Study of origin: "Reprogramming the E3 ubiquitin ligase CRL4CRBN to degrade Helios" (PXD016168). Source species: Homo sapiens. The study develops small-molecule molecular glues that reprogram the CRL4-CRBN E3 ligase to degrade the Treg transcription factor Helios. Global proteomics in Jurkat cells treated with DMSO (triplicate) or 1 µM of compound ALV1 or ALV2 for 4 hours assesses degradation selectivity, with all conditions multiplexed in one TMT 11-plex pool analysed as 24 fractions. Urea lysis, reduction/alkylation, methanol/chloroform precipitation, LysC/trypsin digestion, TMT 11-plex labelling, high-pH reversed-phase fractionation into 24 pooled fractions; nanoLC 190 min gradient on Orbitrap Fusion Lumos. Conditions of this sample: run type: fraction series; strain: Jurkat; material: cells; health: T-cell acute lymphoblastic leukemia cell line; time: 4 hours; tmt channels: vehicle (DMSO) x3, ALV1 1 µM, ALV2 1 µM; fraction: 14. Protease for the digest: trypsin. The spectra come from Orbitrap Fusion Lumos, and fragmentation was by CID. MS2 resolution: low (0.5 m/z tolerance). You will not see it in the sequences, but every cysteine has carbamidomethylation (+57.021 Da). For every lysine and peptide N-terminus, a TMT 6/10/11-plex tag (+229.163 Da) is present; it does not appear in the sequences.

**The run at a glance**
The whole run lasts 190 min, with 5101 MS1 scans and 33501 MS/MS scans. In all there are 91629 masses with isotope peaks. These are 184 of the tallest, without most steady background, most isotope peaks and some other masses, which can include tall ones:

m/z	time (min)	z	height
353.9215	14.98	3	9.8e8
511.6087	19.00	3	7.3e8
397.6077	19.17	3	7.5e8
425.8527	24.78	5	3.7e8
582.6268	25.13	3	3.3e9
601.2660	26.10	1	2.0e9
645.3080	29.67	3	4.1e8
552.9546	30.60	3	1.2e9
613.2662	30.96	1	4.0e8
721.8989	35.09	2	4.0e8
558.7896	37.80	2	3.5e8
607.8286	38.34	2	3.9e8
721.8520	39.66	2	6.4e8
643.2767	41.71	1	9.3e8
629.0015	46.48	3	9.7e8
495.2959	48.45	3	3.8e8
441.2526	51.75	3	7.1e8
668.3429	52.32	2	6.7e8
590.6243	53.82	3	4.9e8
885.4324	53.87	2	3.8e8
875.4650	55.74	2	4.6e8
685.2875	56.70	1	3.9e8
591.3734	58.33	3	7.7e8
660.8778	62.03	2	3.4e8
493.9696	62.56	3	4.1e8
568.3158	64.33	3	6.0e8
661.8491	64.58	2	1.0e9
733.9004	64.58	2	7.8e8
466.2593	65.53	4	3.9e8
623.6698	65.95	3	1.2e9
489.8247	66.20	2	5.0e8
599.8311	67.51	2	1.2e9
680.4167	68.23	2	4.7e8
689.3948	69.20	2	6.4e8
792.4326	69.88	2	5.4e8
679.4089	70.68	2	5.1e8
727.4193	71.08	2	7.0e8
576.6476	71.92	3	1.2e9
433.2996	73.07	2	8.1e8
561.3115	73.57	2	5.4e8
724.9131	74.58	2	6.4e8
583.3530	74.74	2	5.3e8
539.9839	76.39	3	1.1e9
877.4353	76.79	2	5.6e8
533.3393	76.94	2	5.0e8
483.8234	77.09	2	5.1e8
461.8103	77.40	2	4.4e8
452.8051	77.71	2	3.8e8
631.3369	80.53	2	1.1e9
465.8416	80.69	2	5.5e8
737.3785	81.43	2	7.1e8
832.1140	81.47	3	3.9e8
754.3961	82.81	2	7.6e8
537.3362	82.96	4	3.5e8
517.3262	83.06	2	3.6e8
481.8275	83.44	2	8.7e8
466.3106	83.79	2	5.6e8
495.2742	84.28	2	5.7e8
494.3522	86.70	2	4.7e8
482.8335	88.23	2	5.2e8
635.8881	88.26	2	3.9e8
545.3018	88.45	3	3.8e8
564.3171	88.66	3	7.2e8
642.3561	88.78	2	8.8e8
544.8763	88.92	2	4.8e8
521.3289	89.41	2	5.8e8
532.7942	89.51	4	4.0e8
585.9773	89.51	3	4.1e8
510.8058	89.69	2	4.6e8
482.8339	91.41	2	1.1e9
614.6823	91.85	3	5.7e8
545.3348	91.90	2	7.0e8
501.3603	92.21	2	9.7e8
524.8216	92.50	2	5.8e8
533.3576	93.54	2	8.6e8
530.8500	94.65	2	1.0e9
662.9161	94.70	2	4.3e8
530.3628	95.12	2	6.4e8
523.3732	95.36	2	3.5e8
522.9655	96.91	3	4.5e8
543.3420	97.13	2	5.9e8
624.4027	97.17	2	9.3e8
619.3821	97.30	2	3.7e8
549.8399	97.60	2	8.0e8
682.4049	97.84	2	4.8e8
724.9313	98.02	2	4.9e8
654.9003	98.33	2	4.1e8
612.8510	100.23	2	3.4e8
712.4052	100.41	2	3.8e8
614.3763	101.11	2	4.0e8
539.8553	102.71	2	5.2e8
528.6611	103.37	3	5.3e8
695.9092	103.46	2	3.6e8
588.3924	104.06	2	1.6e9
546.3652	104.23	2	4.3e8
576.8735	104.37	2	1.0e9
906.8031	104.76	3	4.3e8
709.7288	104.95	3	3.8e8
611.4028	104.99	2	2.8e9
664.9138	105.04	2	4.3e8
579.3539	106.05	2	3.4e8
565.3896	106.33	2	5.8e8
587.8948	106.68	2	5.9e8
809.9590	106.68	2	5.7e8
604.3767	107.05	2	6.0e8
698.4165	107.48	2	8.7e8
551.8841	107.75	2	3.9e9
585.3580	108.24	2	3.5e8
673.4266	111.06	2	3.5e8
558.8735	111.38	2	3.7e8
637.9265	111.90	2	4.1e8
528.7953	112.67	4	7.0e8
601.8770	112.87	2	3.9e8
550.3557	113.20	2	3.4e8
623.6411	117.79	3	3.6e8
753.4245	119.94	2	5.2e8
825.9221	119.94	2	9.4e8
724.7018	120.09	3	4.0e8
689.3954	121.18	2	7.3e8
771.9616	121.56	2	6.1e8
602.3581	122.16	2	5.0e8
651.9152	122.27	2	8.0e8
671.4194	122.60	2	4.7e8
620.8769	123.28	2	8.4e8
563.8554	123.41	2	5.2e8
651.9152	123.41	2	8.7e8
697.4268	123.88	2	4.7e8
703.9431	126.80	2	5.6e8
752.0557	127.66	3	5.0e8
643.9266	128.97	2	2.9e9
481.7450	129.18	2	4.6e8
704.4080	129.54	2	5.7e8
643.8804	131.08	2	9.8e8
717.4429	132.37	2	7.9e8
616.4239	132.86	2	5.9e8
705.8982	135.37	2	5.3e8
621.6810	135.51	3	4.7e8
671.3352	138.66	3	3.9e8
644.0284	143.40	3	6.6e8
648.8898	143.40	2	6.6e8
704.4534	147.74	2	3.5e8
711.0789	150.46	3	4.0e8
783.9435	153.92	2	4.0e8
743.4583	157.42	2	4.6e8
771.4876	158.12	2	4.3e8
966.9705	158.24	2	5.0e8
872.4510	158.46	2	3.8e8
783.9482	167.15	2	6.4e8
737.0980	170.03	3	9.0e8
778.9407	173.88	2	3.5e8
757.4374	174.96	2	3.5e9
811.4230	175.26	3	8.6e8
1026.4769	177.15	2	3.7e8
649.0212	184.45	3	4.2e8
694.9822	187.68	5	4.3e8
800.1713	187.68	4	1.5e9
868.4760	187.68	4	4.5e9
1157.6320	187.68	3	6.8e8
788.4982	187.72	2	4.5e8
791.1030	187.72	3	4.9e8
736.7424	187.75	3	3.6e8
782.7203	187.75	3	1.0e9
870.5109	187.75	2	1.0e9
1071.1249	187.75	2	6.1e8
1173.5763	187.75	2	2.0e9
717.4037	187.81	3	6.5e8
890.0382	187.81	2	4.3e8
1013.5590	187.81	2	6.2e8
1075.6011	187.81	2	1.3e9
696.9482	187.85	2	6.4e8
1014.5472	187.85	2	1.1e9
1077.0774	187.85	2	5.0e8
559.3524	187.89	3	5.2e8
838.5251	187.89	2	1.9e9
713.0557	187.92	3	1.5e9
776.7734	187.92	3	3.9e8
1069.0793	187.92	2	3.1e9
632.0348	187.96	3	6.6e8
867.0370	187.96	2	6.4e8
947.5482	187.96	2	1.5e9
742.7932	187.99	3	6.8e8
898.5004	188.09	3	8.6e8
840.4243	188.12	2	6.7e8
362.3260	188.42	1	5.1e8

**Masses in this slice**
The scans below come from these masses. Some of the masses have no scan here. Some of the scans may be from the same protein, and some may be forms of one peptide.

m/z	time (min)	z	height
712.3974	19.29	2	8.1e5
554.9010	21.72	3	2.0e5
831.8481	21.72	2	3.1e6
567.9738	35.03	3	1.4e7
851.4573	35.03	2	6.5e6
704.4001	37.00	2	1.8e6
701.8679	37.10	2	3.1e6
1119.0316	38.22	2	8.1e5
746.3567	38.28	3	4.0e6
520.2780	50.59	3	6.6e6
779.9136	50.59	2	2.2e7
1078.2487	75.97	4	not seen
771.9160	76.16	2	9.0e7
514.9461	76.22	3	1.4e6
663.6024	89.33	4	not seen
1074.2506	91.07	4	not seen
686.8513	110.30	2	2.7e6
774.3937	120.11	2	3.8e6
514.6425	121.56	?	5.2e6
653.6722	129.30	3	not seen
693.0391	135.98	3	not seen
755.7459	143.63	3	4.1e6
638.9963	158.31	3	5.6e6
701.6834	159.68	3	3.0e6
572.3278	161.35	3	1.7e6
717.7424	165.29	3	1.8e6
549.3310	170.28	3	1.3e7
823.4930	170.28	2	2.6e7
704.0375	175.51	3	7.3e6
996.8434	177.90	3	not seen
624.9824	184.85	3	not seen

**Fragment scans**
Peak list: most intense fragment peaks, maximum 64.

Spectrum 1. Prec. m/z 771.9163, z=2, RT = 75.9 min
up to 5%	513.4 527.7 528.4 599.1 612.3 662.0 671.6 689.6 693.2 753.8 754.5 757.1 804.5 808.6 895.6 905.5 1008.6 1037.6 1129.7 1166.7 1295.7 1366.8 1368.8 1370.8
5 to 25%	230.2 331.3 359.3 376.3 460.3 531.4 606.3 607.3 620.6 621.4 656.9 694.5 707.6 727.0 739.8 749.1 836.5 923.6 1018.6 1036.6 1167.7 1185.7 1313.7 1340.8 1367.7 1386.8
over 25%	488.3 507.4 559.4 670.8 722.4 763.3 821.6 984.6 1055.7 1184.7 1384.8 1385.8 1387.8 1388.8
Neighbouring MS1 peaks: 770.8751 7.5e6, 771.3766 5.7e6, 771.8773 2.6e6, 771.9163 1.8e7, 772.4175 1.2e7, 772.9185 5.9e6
Top candidate: EEAYNSLMK (high)
Explained peaks: 331.3 -> a1, 359.3 -> b1, 376.3 -> y1, 460.3 -> a2, 488.3 -> b2, 507.4 -> y2, 528.4 -> y7^2, 531.4 -> a3, 559.4 -> b3, 620.6 -> y3, 689.6 -> y4-H2O, 707.6 -> y4, 722.4 -> b4, 763.3 -> parent-H2O^2, 804.5 -> y5-NH3, 808.6 -> a5, 821.6 -> y5, 836.5 -> b5, 895.6 -> a6, 905.5 -> b6-H2O, 923.6 -> b6, 984.6 -> y6, 1008.6 -> a7, 1018.6 -> b7-H2O, 1036.6 -> b7, 1055.7 -> y7, 1166.7 -> y8-H2O, 1167.7 -> b8, 1184.7 -> y8, 1185.7 -> y8+i

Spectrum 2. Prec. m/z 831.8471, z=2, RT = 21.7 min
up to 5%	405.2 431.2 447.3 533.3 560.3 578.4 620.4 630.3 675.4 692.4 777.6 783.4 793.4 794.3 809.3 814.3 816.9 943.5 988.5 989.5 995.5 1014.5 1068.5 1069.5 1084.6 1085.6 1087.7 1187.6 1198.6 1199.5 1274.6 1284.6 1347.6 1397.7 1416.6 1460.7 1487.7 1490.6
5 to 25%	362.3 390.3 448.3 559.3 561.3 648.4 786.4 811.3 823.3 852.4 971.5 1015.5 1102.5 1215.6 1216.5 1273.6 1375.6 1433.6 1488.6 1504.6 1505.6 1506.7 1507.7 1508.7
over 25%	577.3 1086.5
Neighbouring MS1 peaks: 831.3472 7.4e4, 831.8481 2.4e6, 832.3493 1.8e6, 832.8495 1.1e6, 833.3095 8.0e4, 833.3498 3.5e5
Top candidate: CGNSYCDECIR (high)
Explained peaks: 362.3 -> a1, 390.3 -> b1, 431.2 -> y3-NH3, 447.3 -> b2, 448.3 -> y3, 533.3 -> a3, 559.3 -> y4-H2O, 561.3 -> b3, 577.3 -> y4, 578.4 -> y4+i, 620.4 -> a4, 630.3 -> b4-H2O, 648.4 -> b4, 692.4 -> y5, 783.4 -> a5, 793.4 -> b5-H2O, 811.3 -> b5, 852.4 -> y6, 943.5 -> a6, 971.5 -> b6, 1015.5 -> y7, 1068.5 -> b7-H2O, 1069.5 -> b7-NH3, 1086.5 -> b7, 1087.7 -> b7+i, 1102.5 -> y8, 1199.5 -> y9-NH3, 1215.6 -> b8, 1273.6 -> y10, 1274.6 -> y10+i, 1347.6 -> a9, 1375.6 -> b9, 1460.7 -> a10, 1488.6 -> b10

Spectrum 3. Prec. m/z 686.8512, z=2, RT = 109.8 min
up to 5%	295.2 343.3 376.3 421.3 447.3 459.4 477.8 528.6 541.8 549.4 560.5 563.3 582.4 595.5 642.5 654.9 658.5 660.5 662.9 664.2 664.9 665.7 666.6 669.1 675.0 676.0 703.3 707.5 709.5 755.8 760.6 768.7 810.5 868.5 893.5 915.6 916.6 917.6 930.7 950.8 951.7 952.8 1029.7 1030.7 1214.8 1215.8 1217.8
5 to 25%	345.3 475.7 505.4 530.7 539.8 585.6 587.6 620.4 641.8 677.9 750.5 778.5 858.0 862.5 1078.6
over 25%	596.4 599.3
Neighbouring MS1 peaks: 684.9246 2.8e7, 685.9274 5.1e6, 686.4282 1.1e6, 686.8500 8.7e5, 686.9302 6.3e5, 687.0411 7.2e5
Top candidate: FATASADGQIY (fairly high)
Explained peaks: 295.2 -> y2, 549.4 -> b3, 620.4 -> b4, 677.9 -> parent-H2O^2, 707.5 -> b5, 750.5 -> a6, 760.6 -> b6-H2O, 778.5 -> b6, 893.5 -> b7, 1078.6 -> b9

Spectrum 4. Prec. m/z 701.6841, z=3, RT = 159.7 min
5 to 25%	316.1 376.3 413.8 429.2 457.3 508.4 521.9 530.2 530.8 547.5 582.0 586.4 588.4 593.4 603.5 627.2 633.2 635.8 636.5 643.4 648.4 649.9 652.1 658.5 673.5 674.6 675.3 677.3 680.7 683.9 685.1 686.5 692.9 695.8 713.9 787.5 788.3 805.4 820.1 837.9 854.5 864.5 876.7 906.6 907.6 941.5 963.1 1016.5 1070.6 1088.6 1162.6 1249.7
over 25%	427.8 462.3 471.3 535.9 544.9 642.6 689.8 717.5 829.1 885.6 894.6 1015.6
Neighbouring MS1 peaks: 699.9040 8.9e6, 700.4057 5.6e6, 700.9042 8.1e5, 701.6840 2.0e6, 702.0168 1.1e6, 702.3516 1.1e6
Top candidate: EVQMHSFPLQFTLHC (high)
Explained peaks: 316.1 -> y2, 427.8 -> b5^2, 429.2 -> y3, 471.3 -> b6^2, 508.4 -> y8^2, 530.2 -> y4, 535.9 -> b7-H2O^2, 544.9 -> b7^2, 582.0 -> y9^2, 586.4 -> b3, 593.4 -> b8^2, 642.6 -> b14^3, 649.9 -> b9^2, 677.3 -> y5, 685.1 -> y11-H2O^2, 695.8 -> parent-H2O^3, 713.9 -> b10^2, 717.5 -> b4, 787.5 -> b11^2 or y6-H2O, 805.4 -> y6, 829.1 -> b12-H2O^2, 837.9 -> b12^2, 854.5 -> b5, 885.6 -> b13-H2O^2, 894.6 -> b13^2, 941.5 -> b6, 963.1 -> b14^2, 1015.6 -> y8, 1016.5 -> y8+i, 1070.6 -> b7-H2O, 1088.6 -> b7, 1162.6 -> y9, 1249.7 -> y10

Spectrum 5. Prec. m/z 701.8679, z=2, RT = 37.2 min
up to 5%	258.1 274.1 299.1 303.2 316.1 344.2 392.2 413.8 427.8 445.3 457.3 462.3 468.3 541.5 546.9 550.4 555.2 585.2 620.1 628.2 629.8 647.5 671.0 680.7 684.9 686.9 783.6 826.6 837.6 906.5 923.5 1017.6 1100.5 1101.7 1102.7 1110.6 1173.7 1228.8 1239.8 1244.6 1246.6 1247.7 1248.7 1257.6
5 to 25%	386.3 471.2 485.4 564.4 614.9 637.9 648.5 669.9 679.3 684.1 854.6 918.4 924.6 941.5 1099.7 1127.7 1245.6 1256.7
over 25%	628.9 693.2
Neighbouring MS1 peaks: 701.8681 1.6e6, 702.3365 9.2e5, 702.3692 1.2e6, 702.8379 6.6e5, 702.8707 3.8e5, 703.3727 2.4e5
Top candidate: RVPSNASWEQ (high)
Explained peaks: 258.1 -> y2-H2O, 386.3 -> b1, 445.3 -> y3-NH3, 457.3 -> a2, 462.3 -> y3, 468.3 -> b2-NH3, 485.4 -> b2, 564.4 -> b3-H2O, 628.9 -> b9^2, 693.2 -> parent-H2O^2, 783.6 -> b5, 826.6 -> a6, 837.6 -> b6-NH3, 854.6 -> b6, 918.4 -> y8, 923.5 -> b7-H2O, 924.6 -> b7-NH3, 941.5 -> b7, 1017.6 -> y9, 1099.7 -> a8, 1110.6 -> b8-NH3, 1127.7 -> b8, 1239.8 -> b9-NH3, 1256.7 -> b9, 1257.6 -> b9+i

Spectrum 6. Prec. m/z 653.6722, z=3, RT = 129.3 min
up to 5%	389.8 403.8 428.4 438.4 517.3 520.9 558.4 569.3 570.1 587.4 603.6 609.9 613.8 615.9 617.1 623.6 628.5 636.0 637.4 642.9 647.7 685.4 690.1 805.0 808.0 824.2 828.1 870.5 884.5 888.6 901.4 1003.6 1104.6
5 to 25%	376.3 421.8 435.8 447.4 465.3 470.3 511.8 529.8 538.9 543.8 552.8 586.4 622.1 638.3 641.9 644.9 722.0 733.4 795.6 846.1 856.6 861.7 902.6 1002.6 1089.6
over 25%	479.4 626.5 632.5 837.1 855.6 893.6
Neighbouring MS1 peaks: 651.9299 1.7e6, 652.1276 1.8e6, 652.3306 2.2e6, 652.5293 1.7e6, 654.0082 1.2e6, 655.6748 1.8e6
Top candidate: EVQM(ox)HSFPLQFTLH (high)
Explained peaks: 428.4 -> y7^2, 435.8 -> b5^2, 479.4 -> b6^2, 517.3 -> y4, 543.8 -> b7-H2O^2, 552.8 -> b7^2, 558.4 -> a3, 569.3 -> b3-NH3, 586.4 -> b3, 587.4 -> b3+i, 613.8 -> y10^2, 722.0 -> b10^2, 733.4 -> b4, 795.6 -> b11^2, 837.1 -> b12-H2O^2, 846.1 -> b12^2, 855.6 -> y7, 856.6 -> y7+i, 870.5 -> b5, 893.6 -> b13-H2O^2, 902.6 -> b13^2, 1002.6 -> y8, 1003.6 -> y8+i, 1089.6 -> y9, 1104.6 -> b7

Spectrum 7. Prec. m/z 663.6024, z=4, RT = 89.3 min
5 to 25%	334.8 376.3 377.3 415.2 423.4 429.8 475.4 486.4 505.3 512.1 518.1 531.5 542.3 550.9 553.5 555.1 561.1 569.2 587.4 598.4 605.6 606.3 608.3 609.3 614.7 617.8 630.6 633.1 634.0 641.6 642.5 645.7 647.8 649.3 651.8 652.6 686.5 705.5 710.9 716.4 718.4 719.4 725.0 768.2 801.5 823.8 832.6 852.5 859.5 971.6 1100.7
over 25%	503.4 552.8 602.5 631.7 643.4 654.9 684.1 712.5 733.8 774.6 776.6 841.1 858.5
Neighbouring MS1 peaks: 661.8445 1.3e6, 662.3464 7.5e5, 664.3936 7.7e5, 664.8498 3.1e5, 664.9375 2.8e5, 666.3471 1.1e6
Top candidate: ANATVDGLEQGYVVCPSEKR (high)
Explained peaks: 415.2 -> b2, 423.4 -> y5^2, 475.4 -> y10^3, 486.4 -> b3, 503.4 -> y6^2, 518.1 -> y11^3, 552.8 -> y7^2, 561.1 -> y12^3, 587.4 -> b4, 602.5 -> y8^2, 643.4 -> b11^2, 684.1 -> y9^2, 686.5 -> b5, 712.5 -> y10^2, 725.0 -> b12^2, 774.6 -> b13^2, 776.6 -> y11^2, 801.5 -> b6, 823.8 -> b14^2, 841.1 -> y12^2, 858.5 -> b7, 859.5 -> b7+i, 971.6 -> b8, 1100.7 -> b9

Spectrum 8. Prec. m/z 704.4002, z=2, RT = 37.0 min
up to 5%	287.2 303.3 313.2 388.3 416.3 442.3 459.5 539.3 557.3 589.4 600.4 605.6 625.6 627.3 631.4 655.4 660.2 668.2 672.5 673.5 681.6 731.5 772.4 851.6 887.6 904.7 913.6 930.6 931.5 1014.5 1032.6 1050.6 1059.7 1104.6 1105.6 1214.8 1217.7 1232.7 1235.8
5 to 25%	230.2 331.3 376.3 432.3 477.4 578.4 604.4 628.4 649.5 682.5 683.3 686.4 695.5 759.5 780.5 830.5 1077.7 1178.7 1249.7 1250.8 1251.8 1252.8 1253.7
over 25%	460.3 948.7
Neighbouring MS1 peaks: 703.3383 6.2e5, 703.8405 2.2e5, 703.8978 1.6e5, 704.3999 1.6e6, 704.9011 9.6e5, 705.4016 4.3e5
Top candidate: TEPAMATTK (high)
Explained peaks: 303.3 -> a1, 331.3 -> b1, 376.3 -> y1, 432.3 -> a2, 442.3 -> b2-H2O, 460.3 -> b2, 477.4 -> y2, 578.4 -> y3, 600.4 -> a4, 628.4 -> b4, 649.5 -> y4, 695.5 -> parent-H2O^2, 731.5 -> a5, 759.5 -> b5, 780.5 -> y5, 830.5 -> b6, 851.6 -> y6, 913.6 -> b7-H2O, 930.6 -> y7-H2O, 948.7 -> y7, 1014.5 -> b8-H2O, 1032.6 -> b8, 1059.7 -> y8-H2O, 1077.7 -> y8

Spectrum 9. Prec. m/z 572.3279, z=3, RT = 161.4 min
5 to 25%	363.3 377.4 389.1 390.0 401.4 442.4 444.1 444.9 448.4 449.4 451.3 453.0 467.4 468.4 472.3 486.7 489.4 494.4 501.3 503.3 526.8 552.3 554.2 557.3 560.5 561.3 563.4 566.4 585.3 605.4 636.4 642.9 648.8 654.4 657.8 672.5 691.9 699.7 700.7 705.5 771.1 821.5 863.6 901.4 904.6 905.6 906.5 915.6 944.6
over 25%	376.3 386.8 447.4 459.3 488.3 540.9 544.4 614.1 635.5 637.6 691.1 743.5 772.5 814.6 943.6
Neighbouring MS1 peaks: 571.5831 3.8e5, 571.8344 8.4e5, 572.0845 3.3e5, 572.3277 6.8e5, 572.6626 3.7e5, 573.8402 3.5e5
Top candidate: EILSAAEHFSIIR (high)
Explained peaks: 386.8 -> y6^2, 401.4 -> y3, 451.3 -> y7^2, 472.3 -> b2, 486.7 -> y8^2, 488.3 -> y4, 489.4 -> y4+i, 540.9 -> b8^2, 605.4 -> b9-H2O^2, 635.5 -> y5, 636.4 -> y5+i, 648.8 -> b10-H2O^2, 654.4 -> b4-H2O, 657.8 -> b10^2, 672.5 -> b4, 743.5 -> b5, 771.1 -> b12^2, 772.5 -> y6, 814.6 -> b6, 943.6 -> b7, 944.6 -> b7+i

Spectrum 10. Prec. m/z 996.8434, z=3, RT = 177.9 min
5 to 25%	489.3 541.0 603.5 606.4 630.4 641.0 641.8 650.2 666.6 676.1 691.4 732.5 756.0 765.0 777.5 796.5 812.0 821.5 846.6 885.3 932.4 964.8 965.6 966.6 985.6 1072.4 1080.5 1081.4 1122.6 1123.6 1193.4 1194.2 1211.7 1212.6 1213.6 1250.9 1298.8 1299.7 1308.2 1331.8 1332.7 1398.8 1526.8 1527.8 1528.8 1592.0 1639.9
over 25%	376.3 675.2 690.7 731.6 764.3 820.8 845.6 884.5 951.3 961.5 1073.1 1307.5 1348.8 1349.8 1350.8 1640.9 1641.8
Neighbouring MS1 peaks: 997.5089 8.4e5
Top candidate: no confident match

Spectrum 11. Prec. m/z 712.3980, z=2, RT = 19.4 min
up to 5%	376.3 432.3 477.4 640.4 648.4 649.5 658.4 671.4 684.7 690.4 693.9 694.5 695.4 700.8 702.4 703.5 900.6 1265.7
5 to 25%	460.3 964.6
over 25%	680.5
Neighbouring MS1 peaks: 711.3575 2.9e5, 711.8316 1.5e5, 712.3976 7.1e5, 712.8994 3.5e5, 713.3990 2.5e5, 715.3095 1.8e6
Relative to scan 8, the neutral mass is about 16.00 Da heavier. Recurring here: scan 8's b2, y1 and y2. Shifted by that mass: scan 8's y7 to 964.6.
Top candidate: TEPAM(ox)ATTK (fairly high)
Explained peaks: 376.3 -> y1, 432.3 -> a2, 460.3 -> b2, 477.4 -> y2, 703.5 -> parent-H2O^2, 964.6 -> y7

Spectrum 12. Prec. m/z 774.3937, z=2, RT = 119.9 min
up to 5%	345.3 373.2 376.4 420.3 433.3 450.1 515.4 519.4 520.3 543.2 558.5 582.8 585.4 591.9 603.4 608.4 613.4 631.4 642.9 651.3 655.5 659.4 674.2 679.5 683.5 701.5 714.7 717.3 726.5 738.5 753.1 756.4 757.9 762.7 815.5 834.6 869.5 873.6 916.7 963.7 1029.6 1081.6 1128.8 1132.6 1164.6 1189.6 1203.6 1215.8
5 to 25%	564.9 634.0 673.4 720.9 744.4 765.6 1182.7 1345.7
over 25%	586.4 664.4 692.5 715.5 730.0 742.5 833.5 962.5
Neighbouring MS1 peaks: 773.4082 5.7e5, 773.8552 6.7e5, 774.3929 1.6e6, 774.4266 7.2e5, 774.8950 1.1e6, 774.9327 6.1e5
Top candidate: DAGIEPGPDTYLA (high)
Explained peaks: 586.4 -> b4, 679.5 -> y6, 715.5 -> b5, 765.6 -> parent-H2O^2, 815.5 -> y8-H2O, 833.5 -> y8, 834.6 -> y8+i, 869.5 -> b7, 962.5 -> y9, 963.7 -> y9+i, 1081.6 -> b9, 1182.7 -> b10, 1345.7 -> b11

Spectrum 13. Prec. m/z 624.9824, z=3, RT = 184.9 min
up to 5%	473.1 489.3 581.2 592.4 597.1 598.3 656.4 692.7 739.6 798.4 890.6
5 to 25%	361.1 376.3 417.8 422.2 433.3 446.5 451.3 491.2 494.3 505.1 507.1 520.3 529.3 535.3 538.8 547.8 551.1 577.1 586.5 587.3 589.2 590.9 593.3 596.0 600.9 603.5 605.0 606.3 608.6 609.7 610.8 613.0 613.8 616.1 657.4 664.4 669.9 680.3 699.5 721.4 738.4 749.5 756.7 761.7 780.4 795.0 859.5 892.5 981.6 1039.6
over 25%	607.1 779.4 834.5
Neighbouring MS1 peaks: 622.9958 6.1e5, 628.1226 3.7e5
Top candidate: ESFQIFLDELHEH (high)
Explained peaks: 417.8 -> b5^2, 422.2 -> y3, 491.2 -> b6^2, 520.3 -> y8^2, 535.3 -> y4, 593.3 -> b3, 664.4 -> y5, 669.9 -> b9^2, 721.4 -> b4, 779.4 -> y6, 780.4 -> y6+i, 795.0 -> b11^2, 834.5 -> b5, 859.5 -> b12^2, 892.5 -> y7, 981.6 -> b6, 1039.6 -> y8

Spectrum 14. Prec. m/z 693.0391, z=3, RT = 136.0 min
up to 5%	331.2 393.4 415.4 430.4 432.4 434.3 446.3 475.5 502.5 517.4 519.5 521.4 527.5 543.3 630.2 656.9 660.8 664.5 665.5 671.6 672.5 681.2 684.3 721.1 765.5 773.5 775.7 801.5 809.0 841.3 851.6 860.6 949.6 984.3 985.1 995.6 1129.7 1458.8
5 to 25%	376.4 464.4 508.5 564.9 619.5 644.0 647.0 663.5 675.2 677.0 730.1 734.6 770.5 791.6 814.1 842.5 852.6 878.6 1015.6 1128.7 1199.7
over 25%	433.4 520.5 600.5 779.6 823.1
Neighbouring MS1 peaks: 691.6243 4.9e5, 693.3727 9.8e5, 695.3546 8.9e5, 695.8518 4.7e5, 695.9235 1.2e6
Top candidate: YAPSGFYIASGDVSGK (high)
Explained peaks: 376.4 -> y1, 393.4 -> b1, 415.4 -> y2-H2O, 433.4 -> y2, 434.3 -> y2+i, 446.3 -> b2-H2O, 464.4 -> b2, 475.5 -> y8^2, 502.5 -> y3-H2O, 520.5 -> y3, 521.4 -> y3+i, 564.9 -> b8^2, 600.5 -> b9^2, 619.5 -> y4, 644.0 -> b10^2, 663.5 -> b11-H2O^2, 672.5 -> b11^2, 721.1 -> b12-H2O^2, 730.1 -> b12^2, 734.6 -> y5, 770.5 -> b13-H2O^2, 773.5 -> y6-H2O, 779.6 -> b13^2, 791.6 -> y6, 814.1 -> b14-H2O^2, 823.1 -> b14^2, 851.6 -> b15^2, 852.6 -> b6, 860.6 -> y7-H2O, 878.6 -> y7, 949.6 -> y8, 1015.6 -> b7, 1128.7 -> b8, 1129.7 -> b8+i, 1199.7 -> b9, 1458.8 -> b12

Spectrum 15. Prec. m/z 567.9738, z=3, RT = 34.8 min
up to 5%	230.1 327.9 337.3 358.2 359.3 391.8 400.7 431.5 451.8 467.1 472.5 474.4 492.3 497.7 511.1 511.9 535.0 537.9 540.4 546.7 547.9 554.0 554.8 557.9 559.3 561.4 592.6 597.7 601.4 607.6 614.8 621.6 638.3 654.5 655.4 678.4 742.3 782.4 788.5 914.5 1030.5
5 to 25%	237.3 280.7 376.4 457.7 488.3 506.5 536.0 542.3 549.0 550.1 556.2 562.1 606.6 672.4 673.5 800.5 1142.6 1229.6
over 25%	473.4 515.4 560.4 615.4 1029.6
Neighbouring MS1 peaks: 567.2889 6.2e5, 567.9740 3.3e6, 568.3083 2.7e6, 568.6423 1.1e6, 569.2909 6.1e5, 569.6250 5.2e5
Top candidate: EEPSQNDISPK (high)
Explained peaks: 237.3 -> y2^2, 280.7 -> y3^2, 376.4 -> y1, 391.8 -> b5-H2O^2, 457.7 -> b6^2, 473.4 -> y2, 474.4 -> y2+i, 488.3 -> b2, 506.5 -> b7-H2O^2, 515.4 -> b7^2, 559.3 -> y8^2, 560.4 -> y3, 561.4 -> y3+i, 562.1 -> parent-H2O^3, 606.6 -> b9-H2O^2, 615.4 -> b9^2, 654.5 -> b4-H2O, 673.5 -> y4, 788.5 -> y5, 800.5 -> b5, 914.5 -> b6, 1029.6 -> b7, 1142.6 -> b8, 1229.6 -> b9

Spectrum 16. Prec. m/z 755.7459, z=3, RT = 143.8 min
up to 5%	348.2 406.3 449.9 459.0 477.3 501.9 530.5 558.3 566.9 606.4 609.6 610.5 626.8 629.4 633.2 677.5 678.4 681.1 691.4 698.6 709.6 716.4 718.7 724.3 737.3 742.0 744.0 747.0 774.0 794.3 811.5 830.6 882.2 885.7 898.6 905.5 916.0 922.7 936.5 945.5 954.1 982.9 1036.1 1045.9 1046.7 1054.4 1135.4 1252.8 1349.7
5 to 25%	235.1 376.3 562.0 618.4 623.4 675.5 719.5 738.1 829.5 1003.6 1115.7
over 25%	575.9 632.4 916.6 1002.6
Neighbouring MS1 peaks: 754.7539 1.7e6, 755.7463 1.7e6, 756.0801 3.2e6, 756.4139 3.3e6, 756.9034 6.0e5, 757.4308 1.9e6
Top candidate: GATGISLSPHLPGELAICSR (high)
Explained peaks: 558.3 -> y10^2, 575.9 -> b10^2, 606.4 -> y5, 629.4 -> b5, 632.4 -> b11^2, 675.5 -> y12^2, 681.1 -> b12^2, 709.6 -> b13^2, 716.4 -> b6, 719.5 -> y6, 774.0 -> b14^2, 829.5 -> b7, 898.6 -> b8-H2O, 905.5 -> y8, 916.6 -> b8, 922.7 -> b17^2, 1002.6 -> y9, 1003.6 -> y9+i, 1115.7 -> y10, 1252.8 -> y11, 1349.7 -> y12

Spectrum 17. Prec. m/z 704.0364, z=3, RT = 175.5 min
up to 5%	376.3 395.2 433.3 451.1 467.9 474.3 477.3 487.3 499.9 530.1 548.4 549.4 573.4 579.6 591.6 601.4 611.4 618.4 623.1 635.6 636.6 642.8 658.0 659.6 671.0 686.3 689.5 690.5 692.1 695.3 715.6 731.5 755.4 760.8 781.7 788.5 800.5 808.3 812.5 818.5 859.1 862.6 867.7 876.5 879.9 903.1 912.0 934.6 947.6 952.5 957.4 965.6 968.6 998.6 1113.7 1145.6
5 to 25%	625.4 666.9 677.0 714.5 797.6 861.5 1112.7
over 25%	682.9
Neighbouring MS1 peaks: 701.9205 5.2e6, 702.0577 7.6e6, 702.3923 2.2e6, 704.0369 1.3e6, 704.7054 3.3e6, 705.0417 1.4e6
Top candidate: DTTALSFFHM(ox)LNGAALR (high)
Explained peaks: 487.3 -> y5, 499.9 -> y9^2, 573.4 -> y10^2, 601.4 -> y6, 618.4 -> b4, 625.4 -> b9^2, 714.5 -> y7, 715.6 -> y7+i, 731.5 -> b5, 755.4 -> b11^2, 800.5 -> b6-H2O, 812.5 -> b12^2, 818.5 -> b6, 861.5 -> y8, 862.6 -> y8+i, 912.0 -> b15^2, 947.6 -> b7-H2O, 965.6 -> b7, 968.6 -> b16^2, 998.6 -> y9, 1112.7 -> b8, 1113.7 -> b8+i

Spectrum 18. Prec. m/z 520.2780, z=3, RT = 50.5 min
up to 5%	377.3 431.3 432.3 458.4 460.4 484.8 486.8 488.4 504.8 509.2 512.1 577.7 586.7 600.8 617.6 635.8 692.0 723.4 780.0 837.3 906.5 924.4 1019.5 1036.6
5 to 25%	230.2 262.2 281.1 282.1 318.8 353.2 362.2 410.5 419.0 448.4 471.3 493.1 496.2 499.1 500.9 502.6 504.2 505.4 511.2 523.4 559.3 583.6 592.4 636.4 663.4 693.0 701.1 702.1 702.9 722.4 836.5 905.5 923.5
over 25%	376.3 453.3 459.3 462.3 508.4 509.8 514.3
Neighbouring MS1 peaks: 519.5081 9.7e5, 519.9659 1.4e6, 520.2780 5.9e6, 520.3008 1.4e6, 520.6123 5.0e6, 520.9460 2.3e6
Against scan 1, this peptide measures about 15.99 Da heavier. Shared peaks include scan 1's b2, b3, b4, b5, b6, b7 and y1. Shifted by that mass: that scan's y2 to 523.4, y3 to 636.4.
Top candidate: EEAYNSLM(ox)K (high)
Explained peaks: 262.2 -> y2^2, 318.8 -> y3^2, 376.3 -> y1, 377.3 -> y1+i, 419.0 -> b5^2, 453.3 -> b6-H2O^2, 462.3 -> b6^2, 488.4 -> b2, 500.9 -> y6^2, 505.4 -> y2-H2O, 509.8 -> b7-H2O^2, 514.3 -> parent-H2O^3, 523.4 -> y2, 559.3 -> b3, 600.8 -> y8^2, 636.4 -> y3, 722.4 -> b4, 836.5 -> b5, 837.3 -> b5+i, 905.5 -> b6-H2O, 906.5 -> b6-H2O+i, 923.5 -> b6, 924.4 -> b6+i, 1019.5 -> b7-NH3, 1036.6 -> b7

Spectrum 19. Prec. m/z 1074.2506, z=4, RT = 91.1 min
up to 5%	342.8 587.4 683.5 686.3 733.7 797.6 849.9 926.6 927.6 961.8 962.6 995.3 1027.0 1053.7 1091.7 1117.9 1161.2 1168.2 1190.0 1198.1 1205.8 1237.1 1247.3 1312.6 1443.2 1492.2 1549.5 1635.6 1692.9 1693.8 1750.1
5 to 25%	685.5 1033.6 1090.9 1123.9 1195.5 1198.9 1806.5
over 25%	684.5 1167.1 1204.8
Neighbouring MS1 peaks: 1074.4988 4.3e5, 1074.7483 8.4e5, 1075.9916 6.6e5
Top candidate: NGENTAN(deam)GEENGAHTIANNHTDMMEVDGDVEIPPNK (very low); else N(deam)GENTANGEENGAHTIANNHTDMMEVDGDVEIPPNK (very low); else NGENTANGEEN(deam)GAHTIANNHTDMMEVDGDVEIPPNK (very low); else NGENTANGEENGAHTIANNHTDMMEVDGDVEIPPNK isolated at M+1 (very low)
Explained peaks (first sequence): 342.8 -> y4^2, 587.4 -> y3, 684.5 -> y4, 685.5 -> y4+i, 797.6 -> y5, 926.6 -> y6, 927.6 -> y6+i, 1090.9 -> b29^3, 1123.9 -> b30^3 or y8-NH3

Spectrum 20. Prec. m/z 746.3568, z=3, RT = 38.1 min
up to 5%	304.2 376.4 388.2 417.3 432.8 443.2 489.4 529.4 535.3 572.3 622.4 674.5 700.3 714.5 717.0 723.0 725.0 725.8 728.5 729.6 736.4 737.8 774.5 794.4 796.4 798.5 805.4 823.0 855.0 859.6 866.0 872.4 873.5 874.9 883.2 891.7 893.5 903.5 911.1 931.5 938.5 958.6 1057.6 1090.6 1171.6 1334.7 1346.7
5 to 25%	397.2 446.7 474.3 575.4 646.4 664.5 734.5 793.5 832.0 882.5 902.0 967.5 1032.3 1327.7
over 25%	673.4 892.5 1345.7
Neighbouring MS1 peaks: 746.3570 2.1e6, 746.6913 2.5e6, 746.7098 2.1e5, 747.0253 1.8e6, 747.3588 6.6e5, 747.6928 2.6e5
Top candidate: SM(ox)ASGGGVPTDEEQATGLER (high)
Explained peaks: 304.2 -> y2, 417.3 -> y3, 446.7 -> b8^2, 474.3 -> y4, 535.3 -> b3, 575.4 -> y5, 622.4 -> b4, 646.4 -> y6, 664.5 -> y12-H2O^2, 673.4 -> y12^2, 723.0 -> y13^2, 736.4 -> b6, 774.5 -> y7, 793.5 -> b7, 794.4 -> b7+i, 796.4 -> b14^2, 832.0 -> b15^2, 882.5 -> b16^2, 892.5 -> b8, 893.5 -> b8+i, 902.0 -> b17-H2O^2, 903.5 -> y8, 967.5 -> b18^2, 1032.3 -> b19^2, 1090.6 -> b10, 1327.7 -> y12-H2O, 1345.7 -> y12, 1346.7 -> y12+i

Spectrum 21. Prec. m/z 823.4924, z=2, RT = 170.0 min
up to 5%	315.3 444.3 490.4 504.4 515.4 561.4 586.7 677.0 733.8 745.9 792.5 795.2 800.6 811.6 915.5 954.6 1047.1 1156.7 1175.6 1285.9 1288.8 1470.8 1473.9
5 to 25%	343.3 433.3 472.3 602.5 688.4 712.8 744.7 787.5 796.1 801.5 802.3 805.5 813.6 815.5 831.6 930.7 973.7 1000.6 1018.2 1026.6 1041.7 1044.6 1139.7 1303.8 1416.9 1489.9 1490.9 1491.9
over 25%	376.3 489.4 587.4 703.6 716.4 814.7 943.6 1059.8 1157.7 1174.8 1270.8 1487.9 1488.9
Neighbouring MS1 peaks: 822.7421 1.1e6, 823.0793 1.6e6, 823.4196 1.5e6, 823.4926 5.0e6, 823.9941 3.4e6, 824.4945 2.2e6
Top candidate: LEDEVQTLLK (high)
Explained peaks: 315.3 -> a1, 343.3 -> b1, 376.3 -> y1, 444.3 -> a2, 472.3 -> b2, 489.4 -> y2, 490.4 -> y2+i, 587.4 -> b3, 602.5 -> y3, 688.4 -> a4, 703.6 -> y4, 716.4 -> b4, 787.5 -> a5, 813.6 -> y5-H2O, 814.7 -> parent-H2O^2, 831.6 -> y5, 915.5 -> a6, 930.7 -> y6, 943.6 -> b6, 1026.6 -> b7-H2O, 1041.7 -> y7-H2O, 1044.6 -> b7, 1059.8 -> y7, 1139.7 -> b8-H2O, 1156.7 -> y8-H2O, 1157.7 -> b8, 1174.8 -> y8, 1270.8 -> b9, 1285.9 -> y9-H2O, 1303.8 -> y9

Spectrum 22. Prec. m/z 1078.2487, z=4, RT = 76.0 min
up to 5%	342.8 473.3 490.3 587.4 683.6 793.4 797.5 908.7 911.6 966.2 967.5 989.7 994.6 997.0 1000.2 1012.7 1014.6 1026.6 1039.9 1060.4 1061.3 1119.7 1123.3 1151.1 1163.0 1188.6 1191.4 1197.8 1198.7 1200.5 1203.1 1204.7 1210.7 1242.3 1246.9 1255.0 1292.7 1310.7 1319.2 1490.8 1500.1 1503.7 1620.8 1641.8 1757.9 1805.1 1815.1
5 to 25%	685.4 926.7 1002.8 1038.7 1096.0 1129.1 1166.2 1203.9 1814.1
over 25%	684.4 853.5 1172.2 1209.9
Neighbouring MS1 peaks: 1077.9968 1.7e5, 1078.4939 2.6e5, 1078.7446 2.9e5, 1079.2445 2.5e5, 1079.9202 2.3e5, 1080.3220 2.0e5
Top candidate: N(deam)GENTANGEENGAHTIANNHTDM(ox)MEVDGDVEIPPNK (very low); else NGENTANGEEN(deam)GAHTIANNHTDM(ox)MEVDGDVEIPPNK (very low); else NGENTAN(deam)GEENGAHTIANNHTDM(ox)MEVDGDVEIPPNK (very low); else N(deam)GENTANGEENGAHTIANNHTDMM(ox)EVDGDVEIPPNK (very low)
Explained peaks (first sequence): 342.8 -> y4^2, 587.4 -> y3, 684.4 -> y4, 685.4 -> y4+i, 797.5 -> y5, 926.7 -> y6, 967.5 -> y15^2, 1000.2 -> b26^3, 1038.7 -> b27^3, 1096.0 -> b29^3, 1129.1 -> b30^3, 1172.2 -> b31^3, 1197.8 -> y9, 1198.7 -> y9+i, 1200.5 -> y19^2, 1209.9 -> b32^3, 1246.9 -> b22^2, 1500.1 -> b26^2, 1814.1 -> b32^2

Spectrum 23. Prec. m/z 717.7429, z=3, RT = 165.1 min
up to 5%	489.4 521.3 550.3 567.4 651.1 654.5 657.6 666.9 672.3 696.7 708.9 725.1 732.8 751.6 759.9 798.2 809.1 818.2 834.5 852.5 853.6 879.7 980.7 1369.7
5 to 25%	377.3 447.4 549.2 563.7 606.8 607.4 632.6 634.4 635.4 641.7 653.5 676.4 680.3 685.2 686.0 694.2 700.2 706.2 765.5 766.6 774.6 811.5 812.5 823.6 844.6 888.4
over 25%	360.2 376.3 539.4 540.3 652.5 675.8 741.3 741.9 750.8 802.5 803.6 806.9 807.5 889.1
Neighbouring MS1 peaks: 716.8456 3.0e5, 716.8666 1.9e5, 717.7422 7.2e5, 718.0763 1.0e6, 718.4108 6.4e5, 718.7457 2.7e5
Top candidate: YQLPAPPESSSILYK (high)
Explained peaks: 376.3 -> y1, 377.3 -> y1+i, 539.4 -> y2, 540.3 -> y2+i, 606.8 -> b9^2, 634.4 -> b3, 652.5 -> y3, 653.5 -> y3+i, 675.8 -> y10^2, 694.2 -> b11^2, 741.3 -> b12-H2O^2, 765.5 -> y4, 766.6 -> y4+i, 802.5 -> b5, 806.9 -> b13^2, 834.5 -> y5-H2O, 852.5 -> y5, 853.6 -> y5+i, 1369.7 -> b11-NH3

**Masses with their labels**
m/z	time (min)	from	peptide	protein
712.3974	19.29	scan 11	TEPAM(ox)ATTK	RBBP6
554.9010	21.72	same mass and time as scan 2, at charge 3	CGNSYCDECIR	RBBP6
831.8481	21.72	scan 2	CGNSYCDECIR	RBBP6
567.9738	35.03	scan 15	EEPSQNDISPK	DDX21
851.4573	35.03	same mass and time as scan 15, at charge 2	EEPSQNDISPK	DDX21
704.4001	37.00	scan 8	TEPAMATTK	RBBP6
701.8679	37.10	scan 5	RVPSNASWEQ	PRPF40A
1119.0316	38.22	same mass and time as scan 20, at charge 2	SM(ox)ASGGGVPTDEEQATGLER	COX5B
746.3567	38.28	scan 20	SM(ox)ASGGGVPTDEEQATGLER	COX5B
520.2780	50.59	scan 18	EEAYNSLM(ox)K	LRPPRC
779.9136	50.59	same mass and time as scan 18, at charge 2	EEAYNSLM(ox)K	LRPPRC
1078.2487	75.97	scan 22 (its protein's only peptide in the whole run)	N(deam)GENTANGEENGAHTIANNHTDM(ox)MEVDGDVEIPPNK (only a guess)	TBL1XR1, if the peptide is right (rests on one peptide)
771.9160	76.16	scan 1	EEAYNSLMK	LRPPRC
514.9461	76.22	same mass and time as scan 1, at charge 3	EEAYNSLMK	LRPPRC
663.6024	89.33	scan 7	ANATVDGLEQGYVVCPSEKR	DDX18
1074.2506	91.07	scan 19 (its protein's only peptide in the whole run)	NGENTAN(deam)GEENGAHTIANNHTDMMEVDGDVEIPPNK (only a guess)	TBL1XR1, if the peptide is right (rests on one peptide)
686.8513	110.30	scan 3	FATASADGQIY	WDR1
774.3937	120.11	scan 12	DAGIEPGPDTYLA	LRPPRC
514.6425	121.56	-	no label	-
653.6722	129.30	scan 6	EVQM(ox)HSFPLQFTLH	LRPPRC
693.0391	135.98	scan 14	YAPSGFYIASGDVSGK	WDR1
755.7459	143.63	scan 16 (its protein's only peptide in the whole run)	GATGISLSPHLPGELAICSR	TAF1C (rests on one peptide)
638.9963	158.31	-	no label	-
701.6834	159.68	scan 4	EVQMHSFPLQFTLHC	LRPPRC
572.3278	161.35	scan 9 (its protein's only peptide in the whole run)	EILSAAEHFSIIR	MEX3D (rests on one peptide)
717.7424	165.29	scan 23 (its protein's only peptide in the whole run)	YQLPAPPESSSILYK	TBC1D31 (rests on one peptide)
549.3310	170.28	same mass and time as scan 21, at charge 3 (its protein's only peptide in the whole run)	LEDEVQTLLK	HAUS3 (rests on one peptide)
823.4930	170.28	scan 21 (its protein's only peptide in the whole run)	LEDEVQTLLK	HAUS3 (rests on one peptide)
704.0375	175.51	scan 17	DTTALSFFHM(ox)LNGAALR	LRPPRC
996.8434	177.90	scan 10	no label	-
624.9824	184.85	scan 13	ESFQIFLDELHEH	PRPF40A

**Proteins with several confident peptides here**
- Scans 1, 4, 6, 12, 17 and 18: 5 peptides of Leucine-rich PPR motif-containing protein, mitochondrial (LRPPRC, P42704). These scans cover residues 260-272, 399-413, 783-799 and 1318-1326 of its 1394 residues.
- Scans 2, 8 and 11: 2 peptides of E3 ubiquitin-protein ligase RBBP6 (RBBP6, Q7Z6E9). These scans cover residues 92-100 and 275-285 of its 1792 residues.
- Scans 3 and 14: 2 peptides of WD repeat-containing protein 1 (WDR1, O75083). These scans cover residues 66-81 and 204-214 of its 606 residues.
- Scans 5 and 13: 2 peptides of Pre-mRNA-processing factor 40 homolog A (PRPF40A, O75400). These scans cover residues 408-417 and 612-624 of its 957 residues.